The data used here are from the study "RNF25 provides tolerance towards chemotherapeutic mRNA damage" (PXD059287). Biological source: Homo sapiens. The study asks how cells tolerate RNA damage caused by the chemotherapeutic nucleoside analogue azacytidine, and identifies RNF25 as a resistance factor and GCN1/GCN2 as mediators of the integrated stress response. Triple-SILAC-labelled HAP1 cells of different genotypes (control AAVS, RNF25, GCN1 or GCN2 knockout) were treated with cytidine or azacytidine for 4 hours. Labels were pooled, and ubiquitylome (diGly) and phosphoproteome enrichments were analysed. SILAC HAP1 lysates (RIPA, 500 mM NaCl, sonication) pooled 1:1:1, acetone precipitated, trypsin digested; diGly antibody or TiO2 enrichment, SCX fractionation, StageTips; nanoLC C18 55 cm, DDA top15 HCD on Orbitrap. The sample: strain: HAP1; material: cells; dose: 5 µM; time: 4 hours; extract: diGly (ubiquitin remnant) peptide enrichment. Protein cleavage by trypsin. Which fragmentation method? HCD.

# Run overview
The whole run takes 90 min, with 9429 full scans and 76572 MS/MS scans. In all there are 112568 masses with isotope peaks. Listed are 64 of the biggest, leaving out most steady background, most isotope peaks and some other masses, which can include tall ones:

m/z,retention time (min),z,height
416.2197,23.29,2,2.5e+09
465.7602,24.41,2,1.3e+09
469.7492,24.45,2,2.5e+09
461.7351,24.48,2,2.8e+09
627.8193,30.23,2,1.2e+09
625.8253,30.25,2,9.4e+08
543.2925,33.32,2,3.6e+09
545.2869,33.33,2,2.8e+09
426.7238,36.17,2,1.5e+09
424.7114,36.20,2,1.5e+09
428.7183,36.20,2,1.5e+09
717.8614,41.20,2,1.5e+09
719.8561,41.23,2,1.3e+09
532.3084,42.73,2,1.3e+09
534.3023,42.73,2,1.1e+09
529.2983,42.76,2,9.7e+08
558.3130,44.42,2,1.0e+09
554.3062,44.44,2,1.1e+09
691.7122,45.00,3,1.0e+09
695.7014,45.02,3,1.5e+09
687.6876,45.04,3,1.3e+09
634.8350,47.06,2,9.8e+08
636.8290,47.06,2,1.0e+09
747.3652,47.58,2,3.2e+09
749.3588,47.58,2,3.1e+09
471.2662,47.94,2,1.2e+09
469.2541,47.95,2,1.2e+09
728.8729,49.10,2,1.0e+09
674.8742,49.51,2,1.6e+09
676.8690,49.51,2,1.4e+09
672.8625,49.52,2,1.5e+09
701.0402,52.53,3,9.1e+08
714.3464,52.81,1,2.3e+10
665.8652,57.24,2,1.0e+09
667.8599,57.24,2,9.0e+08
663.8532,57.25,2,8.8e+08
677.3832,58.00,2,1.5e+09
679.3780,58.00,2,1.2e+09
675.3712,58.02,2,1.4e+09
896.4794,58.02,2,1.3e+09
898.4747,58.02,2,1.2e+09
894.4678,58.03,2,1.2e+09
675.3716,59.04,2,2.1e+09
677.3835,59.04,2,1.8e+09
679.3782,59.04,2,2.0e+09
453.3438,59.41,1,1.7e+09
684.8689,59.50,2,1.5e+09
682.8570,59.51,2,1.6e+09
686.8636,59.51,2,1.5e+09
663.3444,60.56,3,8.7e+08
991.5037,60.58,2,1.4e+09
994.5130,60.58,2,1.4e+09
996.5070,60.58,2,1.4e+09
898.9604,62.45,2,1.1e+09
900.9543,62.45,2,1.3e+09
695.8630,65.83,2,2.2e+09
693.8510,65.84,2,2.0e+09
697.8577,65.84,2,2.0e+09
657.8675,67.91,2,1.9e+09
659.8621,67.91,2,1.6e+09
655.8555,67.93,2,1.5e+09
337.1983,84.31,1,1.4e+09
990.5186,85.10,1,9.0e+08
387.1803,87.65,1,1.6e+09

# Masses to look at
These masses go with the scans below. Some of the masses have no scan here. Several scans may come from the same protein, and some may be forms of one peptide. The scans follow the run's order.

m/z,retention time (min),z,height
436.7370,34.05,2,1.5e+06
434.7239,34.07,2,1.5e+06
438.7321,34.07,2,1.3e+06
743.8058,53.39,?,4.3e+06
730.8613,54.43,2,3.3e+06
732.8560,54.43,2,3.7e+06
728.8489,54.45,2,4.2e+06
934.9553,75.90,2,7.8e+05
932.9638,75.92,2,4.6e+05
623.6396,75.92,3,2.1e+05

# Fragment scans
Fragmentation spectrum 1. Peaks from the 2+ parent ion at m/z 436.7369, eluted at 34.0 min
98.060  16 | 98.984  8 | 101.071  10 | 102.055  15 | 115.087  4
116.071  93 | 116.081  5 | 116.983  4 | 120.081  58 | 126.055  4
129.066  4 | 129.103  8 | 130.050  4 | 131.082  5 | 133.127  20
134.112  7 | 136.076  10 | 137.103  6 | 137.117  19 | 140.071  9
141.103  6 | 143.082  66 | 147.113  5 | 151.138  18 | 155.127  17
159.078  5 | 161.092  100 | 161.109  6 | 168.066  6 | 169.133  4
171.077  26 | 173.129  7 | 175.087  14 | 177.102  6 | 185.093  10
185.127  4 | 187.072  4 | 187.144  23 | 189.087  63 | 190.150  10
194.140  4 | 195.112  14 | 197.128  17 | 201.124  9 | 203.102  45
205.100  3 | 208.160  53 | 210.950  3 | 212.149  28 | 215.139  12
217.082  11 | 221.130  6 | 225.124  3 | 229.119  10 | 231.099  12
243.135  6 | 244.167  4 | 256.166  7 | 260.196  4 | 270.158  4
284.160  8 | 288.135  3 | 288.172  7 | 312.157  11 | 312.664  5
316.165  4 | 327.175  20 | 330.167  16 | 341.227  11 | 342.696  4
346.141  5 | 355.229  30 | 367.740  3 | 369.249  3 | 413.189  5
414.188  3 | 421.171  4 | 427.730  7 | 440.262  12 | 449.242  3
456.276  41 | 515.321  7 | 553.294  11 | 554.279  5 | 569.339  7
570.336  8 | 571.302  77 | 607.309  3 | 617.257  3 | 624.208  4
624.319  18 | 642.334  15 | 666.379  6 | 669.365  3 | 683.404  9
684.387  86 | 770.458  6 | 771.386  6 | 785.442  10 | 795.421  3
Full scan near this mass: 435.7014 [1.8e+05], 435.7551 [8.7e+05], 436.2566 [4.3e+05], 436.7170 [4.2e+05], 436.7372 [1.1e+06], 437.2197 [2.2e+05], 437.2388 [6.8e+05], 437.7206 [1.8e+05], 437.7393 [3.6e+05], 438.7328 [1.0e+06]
First choice: STLDTFGK(+4)
Estimated probability: 99%
Identified fragments: 120.081 Imm-F; 133.127 y1-H2O; 134.112 y1-NH3; 151.138 y1; 161.092 a2; 171.077 b2-H2O; 187.144 TL-CO internal; 189.087 b2; 190.150 y2-H2O; 197.128 TL-H2O internal; 201.124 LD-CO internal; 208.160 y2; 215.139 TL internal; 217.082 DT internal; 229.119 LD internal; 284.160 b3-H2O; 312.157 TLD-H2O internal; 330.167 TLD internal; 342.696 y6²⁺; 355.229 y3; 421.171 DTFG internal; 427.730 p-H2O²⁺; 456.276 y4; 553.294 y5-H2O; 554.279 y5-NH3; 571.302 y5; 666.379 y6-H2O; 684.387 y6; 785.442 y7

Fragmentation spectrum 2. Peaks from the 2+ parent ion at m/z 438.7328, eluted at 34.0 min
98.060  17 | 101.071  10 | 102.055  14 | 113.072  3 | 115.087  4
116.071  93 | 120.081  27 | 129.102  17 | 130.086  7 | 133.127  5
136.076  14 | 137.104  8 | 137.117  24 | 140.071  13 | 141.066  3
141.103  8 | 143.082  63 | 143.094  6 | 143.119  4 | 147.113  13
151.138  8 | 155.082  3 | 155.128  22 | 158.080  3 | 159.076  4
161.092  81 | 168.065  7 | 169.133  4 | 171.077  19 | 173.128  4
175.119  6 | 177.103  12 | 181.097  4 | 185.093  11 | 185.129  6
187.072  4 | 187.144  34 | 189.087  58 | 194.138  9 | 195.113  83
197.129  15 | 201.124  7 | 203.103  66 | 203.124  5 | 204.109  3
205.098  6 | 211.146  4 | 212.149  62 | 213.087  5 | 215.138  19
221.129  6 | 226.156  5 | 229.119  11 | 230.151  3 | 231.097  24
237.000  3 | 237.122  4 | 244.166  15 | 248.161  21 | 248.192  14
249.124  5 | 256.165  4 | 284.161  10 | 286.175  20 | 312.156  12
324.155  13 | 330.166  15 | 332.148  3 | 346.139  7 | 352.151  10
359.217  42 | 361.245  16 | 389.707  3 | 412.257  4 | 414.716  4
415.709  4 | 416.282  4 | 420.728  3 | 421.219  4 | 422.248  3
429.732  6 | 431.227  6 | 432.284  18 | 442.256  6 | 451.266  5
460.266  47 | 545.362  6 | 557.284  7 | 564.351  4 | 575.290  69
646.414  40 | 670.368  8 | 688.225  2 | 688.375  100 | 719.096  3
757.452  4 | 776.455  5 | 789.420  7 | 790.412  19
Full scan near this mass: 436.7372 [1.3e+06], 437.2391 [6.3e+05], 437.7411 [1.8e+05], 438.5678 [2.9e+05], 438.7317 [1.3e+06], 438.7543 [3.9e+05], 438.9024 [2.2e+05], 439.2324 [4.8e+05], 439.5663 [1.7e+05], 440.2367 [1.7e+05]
Against scan 1, the neutral mass is about 3.99 Da heavier. Shared peaks include that scan's b2. Moved by the same mass: scan 1's y1 to 155.128, y2 to 212.149, y3 to 359.217, y4 to 460.266, y5 to 575.290.
First choice: STLDTFGK(+8)
Estimated probability: 99%
Identified fragments: 120.081 Imm-F; 137.117 y1-H2O; 155.128 y1; 161.092 a2; 171.077 b2-H2O; 189.087 b2; 194.138 y2-H2O; 212.149 y2; 284.161 b3-H2O; 312.156 TLD-H2O internal; 330.166 TLD internal; 359.217 y3; 442.256 y4-H2O; 460.266 y4; 557.284 y5-H2O; 575.290 y5; 670.368 y6-H2O; 688.375 y6; 789.420 y7

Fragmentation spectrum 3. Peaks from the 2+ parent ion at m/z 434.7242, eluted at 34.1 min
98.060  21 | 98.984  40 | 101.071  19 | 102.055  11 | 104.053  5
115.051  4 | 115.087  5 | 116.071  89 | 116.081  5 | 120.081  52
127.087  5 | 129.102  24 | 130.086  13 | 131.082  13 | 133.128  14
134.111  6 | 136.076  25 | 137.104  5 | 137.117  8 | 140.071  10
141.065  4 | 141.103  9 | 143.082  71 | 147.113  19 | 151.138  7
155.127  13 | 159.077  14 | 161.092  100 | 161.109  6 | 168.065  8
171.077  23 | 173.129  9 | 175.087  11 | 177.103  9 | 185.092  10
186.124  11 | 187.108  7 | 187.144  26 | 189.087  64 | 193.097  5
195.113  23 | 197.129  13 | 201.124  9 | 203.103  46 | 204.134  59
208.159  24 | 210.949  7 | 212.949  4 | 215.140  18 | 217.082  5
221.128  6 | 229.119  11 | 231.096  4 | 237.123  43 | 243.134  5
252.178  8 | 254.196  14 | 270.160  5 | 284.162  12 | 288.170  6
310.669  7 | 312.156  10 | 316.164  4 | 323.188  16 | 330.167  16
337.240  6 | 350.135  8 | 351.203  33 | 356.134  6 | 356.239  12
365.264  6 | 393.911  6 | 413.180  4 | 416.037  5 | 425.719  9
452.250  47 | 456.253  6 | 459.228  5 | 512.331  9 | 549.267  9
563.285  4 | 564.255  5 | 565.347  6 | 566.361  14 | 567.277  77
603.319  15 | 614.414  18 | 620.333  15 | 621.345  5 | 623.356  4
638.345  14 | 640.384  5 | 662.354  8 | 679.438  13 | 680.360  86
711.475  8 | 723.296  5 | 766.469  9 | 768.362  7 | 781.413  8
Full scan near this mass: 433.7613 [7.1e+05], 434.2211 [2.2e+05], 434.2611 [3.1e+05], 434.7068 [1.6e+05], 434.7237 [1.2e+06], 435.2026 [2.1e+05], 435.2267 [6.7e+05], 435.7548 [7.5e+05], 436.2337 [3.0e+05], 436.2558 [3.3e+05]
Compared with scan 1, the neutral mass is about 4.03 Da lighter. Recurring here: that scan's b2. Shifted by that mass: scan 1's y1 to 147.113, y2 to 204.134, y3 to 351.203, y4 to 452.250, y5 to 567.277.
First choice: STLDTFGK
Estimated probability: 99%
Identified fragments: 120.081 Imm-F; 129.102 y1-H2O; 130.086 y1-NH3; 147.113 y1; 161.092 a2; 171.077 b2-H2O; 186.124 y2-H2O; 187.108 y2-NH3; 189.087 b2; 204.134 y2; 284.162 b3-H2O; 312.156 TLD-H2O internal; 330.167 TLD internal; 351.203 y3; 425.719 p-H2O²⁺; 452.250 y4; 549.267 y5-H2O; 567.277 y5; 662.354 y6-H2O; 680.360 y6; 781.413 y7

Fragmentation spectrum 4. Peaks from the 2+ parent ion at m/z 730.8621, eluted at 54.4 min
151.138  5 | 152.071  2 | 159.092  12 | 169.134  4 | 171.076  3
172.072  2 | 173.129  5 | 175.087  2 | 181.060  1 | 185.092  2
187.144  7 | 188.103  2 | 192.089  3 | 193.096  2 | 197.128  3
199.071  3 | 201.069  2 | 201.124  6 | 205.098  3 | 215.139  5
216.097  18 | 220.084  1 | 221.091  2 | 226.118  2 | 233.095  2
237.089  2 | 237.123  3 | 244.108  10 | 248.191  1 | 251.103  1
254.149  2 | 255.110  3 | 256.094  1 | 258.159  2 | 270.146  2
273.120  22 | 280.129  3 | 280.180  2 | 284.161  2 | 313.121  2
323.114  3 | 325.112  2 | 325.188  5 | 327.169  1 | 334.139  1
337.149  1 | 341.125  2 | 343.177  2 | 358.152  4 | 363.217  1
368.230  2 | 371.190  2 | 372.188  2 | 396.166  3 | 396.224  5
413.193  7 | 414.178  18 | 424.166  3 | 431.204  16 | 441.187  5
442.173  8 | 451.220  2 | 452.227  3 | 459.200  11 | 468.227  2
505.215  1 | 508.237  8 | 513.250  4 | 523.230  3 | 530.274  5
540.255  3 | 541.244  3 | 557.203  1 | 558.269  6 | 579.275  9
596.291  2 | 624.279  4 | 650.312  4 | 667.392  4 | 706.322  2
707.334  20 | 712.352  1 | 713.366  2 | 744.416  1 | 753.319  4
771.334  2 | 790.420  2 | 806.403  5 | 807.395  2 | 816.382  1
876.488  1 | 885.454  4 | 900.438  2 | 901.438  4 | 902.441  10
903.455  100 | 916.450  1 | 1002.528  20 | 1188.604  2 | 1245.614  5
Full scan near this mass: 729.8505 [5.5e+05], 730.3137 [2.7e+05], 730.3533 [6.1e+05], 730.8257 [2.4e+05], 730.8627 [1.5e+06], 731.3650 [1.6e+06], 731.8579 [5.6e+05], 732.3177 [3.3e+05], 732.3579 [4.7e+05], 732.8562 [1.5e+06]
First choice: TNGWVPVGAAC[+125.0477]EK[+4.0251]
Estimated probability: 90%
Identified fragments: 151.138 y1; 159.092 Imm-W; 169.134 VP-CO internal; 172.072 NG internal; 188.103 a2; 197.128 VP internal; 199.071 b2-NH3; 216.097 b2; 244.108 GW internal; 254.149 PVG internal; 255.110 b3-H2O; 256.094 b3-NH3; 273.120 b3; 280.180 y2; 325.188 PVGA internal; 343.177 GWV internal; 358.152 NGW internal; 396.224 PVGAA internal; 431.204 a4; 441.187 b4-H2O; 442.173 b4-NH3; 452.227 y8²⁺; 459.200 b4; 508.237 y3; 530.274 a5; 540.255 b5-H2O; 541.244 b5-NH3; 558.269 b5; 579.275 y4; 624.279 PVGAAC[+125.0477] internal; 650.312 y5; 707.334 y6; 806.403 y7; 885.454 y8-H2O; 903.455 y8; 1002.528 y9; 1188.604 y10; 1245.614 y11

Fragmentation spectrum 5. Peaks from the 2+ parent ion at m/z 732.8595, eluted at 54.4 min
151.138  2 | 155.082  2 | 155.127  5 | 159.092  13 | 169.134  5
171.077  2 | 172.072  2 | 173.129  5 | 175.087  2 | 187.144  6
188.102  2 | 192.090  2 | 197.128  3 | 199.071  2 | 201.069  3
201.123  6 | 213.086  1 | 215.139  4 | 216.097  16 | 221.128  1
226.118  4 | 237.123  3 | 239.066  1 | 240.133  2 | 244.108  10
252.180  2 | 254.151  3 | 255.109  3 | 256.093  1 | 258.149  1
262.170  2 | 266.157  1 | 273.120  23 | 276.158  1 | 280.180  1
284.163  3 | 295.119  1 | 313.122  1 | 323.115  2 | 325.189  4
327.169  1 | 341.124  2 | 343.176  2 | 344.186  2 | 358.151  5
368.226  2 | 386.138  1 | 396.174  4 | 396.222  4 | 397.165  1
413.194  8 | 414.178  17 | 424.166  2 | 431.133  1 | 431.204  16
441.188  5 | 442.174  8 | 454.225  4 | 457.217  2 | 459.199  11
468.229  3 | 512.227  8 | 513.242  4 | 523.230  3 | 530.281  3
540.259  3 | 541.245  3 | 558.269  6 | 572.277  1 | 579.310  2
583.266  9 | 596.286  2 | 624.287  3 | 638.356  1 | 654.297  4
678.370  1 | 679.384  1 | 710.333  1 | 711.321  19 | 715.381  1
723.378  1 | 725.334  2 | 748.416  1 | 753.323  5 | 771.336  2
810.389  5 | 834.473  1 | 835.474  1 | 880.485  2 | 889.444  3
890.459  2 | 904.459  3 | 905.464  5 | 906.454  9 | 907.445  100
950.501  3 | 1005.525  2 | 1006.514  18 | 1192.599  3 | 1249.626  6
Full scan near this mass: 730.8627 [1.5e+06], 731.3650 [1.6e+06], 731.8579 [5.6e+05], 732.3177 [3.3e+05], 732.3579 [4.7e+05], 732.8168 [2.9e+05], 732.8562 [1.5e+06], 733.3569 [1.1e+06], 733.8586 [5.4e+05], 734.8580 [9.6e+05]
Compared with scan 4, this peptide measures about 3.99 Da heavier. Recurring here: scan 4's b2, b3, b4 and b5. Shifted by that mass: that scan's y1 to 155.127, y3 to 512.227, y4 to 583.266, y5 to 654.297, y6 to 711.321.
First choice: TNGWVPVGAAC[+125.0477]EK[+8.0142]
Estimated probability: 90%
Identified fragments: 155.127 y1; 159.092 Imm-W; 169.134 VP-CO internal; 172.072 NG internal; 188.102 a2; 197.128 VP internal; 199.071 b2-NH3; 216.097 b2; 244.108 GW internal; 254.151 PVG internal; 255.109 b3-H2O; 256.093 b3-NH3; 266.157 y2-H2O; 273.120 b3; 325.189 PVGA internal; 343.176 GWV internal; 358.151 NGW internal; 396.222 PVGAA internal; 431.204 a4; 441.188 b4-H2O; 442.174 b4-NH3; 454.225 y8²⁺; 457.217 NGWV internal; 459.199 b4; 512.227 y3; 540.259 b5-H2O; 541.245 b5-NH3; 558.269 b5; 583.266 y4; 654.297 y5; 711.321 y6; 810.389 y7; 889.444 y8-H2O; 907.445 y8; 1006.514 y9; 1192.599 y10; 1249.626 y11

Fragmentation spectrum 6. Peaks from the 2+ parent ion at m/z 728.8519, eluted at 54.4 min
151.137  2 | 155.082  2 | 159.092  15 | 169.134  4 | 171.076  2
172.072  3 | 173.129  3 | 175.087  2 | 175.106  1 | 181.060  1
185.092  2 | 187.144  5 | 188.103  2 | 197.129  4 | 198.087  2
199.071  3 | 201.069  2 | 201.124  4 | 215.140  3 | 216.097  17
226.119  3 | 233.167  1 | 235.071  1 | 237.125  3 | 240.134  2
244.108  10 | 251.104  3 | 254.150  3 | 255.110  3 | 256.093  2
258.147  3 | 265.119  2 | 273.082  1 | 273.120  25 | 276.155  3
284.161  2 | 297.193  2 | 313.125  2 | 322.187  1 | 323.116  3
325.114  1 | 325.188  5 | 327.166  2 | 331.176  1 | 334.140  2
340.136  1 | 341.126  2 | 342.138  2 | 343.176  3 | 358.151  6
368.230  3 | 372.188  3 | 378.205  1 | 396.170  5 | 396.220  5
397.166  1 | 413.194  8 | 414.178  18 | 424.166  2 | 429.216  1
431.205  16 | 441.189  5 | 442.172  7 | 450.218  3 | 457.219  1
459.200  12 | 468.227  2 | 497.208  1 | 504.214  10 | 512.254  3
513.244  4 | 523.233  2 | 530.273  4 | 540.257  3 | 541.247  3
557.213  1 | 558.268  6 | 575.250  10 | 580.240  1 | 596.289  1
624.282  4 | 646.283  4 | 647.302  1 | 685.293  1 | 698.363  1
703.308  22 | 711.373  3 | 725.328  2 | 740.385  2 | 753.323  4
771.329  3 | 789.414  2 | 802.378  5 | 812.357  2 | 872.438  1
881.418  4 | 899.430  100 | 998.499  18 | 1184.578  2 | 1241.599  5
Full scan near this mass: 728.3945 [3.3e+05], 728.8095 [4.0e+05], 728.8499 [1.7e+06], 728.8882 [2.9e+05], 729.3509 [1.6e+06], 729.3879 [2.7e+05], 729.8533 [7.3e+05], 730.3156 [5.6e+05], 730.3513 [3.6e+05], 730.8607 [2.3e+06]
Against scan 4, the neutral mass is about 4.02 Da lighter. The peaks in common include scan 4's b2, b3, b4 and b5. Shifted by that mass: that scan's y2 to 276.155, y3 to 504.214, y4 to 575.250, y5 to 646.283, y6 to 703.308.
First choice: TNGWVPVGAAC[+125.0477]EK
Estimated probability: 90%
Identified fragments: 159.092 Imm-W; 169.134 VP-CO internal; 172.072 NG internal; 188.103 a2; 197.129 VP internal; 198.087 b2-H2O; 199.071 b2-NH3; 216.097 b2; 244.108 GW internal; 254.150 PVG internal; 255.110 b3-H2O; 256.093 b3-NH3; 258.147 y2-H2O; 273.120 b3; 276.155 y2; 325.188 PVGA internal; 343.176 GWV internal; 358.151 NGW internal; 431.205 a4; 441.189 b4-H2O; 442.172 b4-NH3; 450.218 y8²⁺; 457.219 NGWV internal; 459.200 b4; 504.214 y3; 530.273 a5; 540.257 b5-H2O; 541.247 b5-NH3; 558.268 b5; 575.250 y4; 624.282 PVGAAC[+125.0477] internal; 646.283 y5; 685.293 y6-H2O; 703.308 y6; 802.378 y7; 881.418 y8-H2O; 899.430 y8; 998.499 y9; 1184.578 y10; 1241.599 y11

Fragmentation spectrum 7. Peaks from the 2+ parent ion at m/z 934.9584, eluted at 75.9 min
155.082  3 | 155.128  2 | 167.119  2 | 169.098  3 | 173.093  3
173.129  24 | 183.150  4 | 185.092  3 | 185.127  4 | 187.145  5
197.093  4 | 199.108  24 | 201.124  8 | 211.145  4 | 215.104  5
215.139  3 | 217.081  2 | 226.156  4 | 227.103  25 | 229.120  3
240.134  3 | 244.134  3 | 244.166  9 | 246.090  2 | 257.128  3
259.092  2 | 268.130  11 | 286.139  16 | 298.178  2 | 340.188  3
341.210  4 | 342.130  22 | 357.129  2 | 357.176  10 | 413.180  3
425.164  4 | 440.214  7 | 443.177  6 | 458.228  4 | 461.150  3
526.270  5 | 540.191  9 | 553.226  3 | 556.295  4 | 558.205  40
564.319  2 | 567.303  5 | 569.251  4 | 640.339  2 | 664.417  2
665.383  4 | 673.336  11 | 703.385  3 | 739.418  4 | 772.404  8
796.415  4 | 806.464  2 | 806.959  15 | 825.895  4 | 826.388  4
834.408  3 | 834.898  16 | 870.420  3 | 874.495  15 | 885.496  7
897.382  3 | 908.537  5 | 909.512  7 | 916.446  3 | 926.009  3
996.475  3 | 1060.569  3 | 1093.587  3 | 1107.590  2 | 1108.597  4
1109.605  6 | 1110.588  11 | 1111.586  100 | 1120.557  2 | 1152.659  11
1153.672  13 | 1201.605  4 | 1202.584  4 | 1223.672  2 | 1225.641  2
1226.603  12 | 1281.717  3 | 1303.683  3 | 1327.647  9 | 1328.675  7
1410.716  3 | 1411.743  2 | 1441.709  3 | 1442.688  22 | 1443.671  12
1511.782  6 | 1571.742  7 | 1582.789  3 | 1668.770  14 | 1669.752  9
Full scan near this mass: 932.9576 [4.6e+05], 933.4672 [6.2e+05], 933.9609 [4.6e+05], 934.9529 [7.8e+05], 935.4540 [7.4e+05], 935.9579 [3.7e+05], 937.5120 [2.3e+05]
First choice: TVPEDTDPELVFLC[+125.0477]R[+10.0083]
Estimated probability: 90%
Identified fragments: 173.129 a2; 185.127 y1; 201.124 b2; 298.178 b3; 340.188 PEL internal; 342.130 PED internal; 413.180 y2; 443.177 PEDT internal; 461.150 EDTD internal; 526.270 y3; 556.295 y8²⁺; 558.205 PEDTD internal; 673.336 y4; 772.404 y5; 825.895 y13-H2O²⁺; 826.388 y13-NH3²⁺; 834.898 y13²⁺; 885.496 y6; 1093.587 y8-H2O; 1111.586 y8; 1226.603 y9; 1327.647 y10; 1442.688 y11; 1571.742 y12; 1668.770 y13

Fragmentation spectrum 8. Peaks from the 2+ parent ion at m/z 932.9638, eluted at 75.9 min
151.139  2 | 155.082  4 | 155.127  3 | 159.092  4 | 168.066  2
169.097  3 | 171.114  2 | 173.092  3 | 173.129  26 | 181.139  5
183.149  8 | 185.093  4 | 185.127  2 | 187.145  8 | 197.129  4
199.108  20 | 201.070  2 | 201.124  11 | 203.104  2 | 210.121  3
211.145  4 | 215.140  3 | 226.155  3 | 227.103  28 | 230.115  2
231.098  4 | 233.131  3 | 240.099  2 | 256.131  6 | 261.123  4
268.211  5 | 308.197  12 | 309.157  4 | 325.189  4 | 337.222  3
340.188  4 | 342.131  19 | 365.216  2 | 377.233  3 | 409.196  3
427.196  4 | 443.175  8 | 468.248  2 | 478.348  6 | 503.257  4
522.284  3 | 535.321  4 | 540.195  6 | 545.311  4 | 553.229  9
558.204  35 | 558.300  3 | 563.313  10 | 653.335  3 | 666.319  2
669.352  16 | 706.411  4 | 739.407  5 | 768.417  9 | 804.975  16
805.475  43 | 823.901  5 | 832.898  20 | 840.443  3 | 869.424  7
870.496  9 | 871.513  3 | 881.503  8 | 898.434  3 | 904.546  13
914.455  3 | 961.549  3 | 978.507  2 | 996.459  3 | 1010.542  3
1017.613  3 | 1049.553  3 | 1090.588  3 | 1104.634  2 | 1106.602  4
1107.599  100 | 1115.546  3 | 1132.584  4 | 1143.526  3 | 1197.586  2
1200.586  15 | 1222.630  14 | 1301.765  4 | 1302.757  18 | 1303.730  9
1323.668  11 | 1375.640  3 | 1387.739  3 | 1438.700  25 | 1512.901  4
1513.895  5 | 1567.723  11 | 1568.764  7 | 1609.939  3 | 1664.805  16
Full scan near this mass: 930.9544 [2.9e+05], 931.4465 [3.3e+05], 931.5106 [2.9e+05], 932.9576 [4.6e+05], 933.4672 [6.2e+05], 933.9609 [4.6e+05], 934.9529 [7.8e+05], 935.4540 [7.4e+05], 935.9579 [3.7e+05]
Against scan 7, the neutral mass is about 3.99 Da lighter. The peaks in common include scan 7's b2. Moved by the same mass: that scan's y1 to 181.139, y2 to 409.196, y3 to 522.284, y4 to 669.352, y5 to 768.417.
First choice: TVPEDTDPELVFLC[+125.0477]R[+6.0201]
Estimated probability: 90%
Identified fragments: 173.129 a2; 181.139 y1; 201.124 b2; 340.188 PEL internal; 342.131 PED internal; 409.196 y2; 443.175 PEDT internal; 522.284 y3; 558.204 PEDTD internal; 653.335 y10-H2O²⁺; 669.352 y4; 768.417 y5; 823.901 y13-H2O²⁺; 832.898 y13²⁺; 881.503 y6; 1010.542 y7; 1090.588 y8-NH3; 1107.599 y8; 1222.630 y9; 1323.668 y10; 1438.700 y11; 1567.723 y12; 1664.805 y13

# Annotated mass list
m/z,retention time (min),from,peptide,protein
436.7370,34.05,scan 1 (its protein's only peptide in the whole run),STLDTFGK(+4),PECR (rests on one peptide)
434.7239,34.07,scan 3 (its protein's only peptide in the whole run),STLDTFGK,PECR (rests on one peptide)
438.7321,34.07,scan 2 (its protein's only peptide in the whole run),STLDTFGK(+8),PECR (rests on one peptide)
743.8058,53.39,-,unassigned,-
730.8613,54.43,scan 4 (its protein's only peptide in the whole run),TNGWVPVGAAC[+125.0477]EK[+4.0251],BAHD1 (rests on one peptide)
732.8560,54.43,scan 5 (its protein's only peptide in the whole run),TNGWVPVGAAC[+125.0477]EK[+8.0142],BAHD1 (rests on one peptide)
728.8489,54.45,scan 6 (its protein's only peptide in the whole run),TNGWVPVGAAC[+125.0477]EK,BAHD1 (rests on one peptide)
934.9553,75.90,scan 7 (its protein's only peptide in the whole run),TVPEDTDPELVFLC[+125.0477]R[+10.0083],BAHD1 (rests on one peptide)
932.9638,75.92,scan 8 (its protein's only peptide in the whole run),TVPEDTDPELVFLC[+125.0477]R[+6.0201],BAHD1 (rests on one peptide)
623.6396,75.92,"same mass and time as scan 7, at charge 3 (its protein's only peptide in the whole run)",TVPEDTDPELVFLC[+125.0477]R[+10.0083],BAHD1 (rests on one peptide)

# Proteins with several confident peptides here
- Scans 4, 5, 6, 7 and 8: 2 peptides of Bromo adjacent homology domain-containing 1 protein (BAHD1, Q8TBE0). These scans cover residues 588-600 and 751-765 of its 780 residues.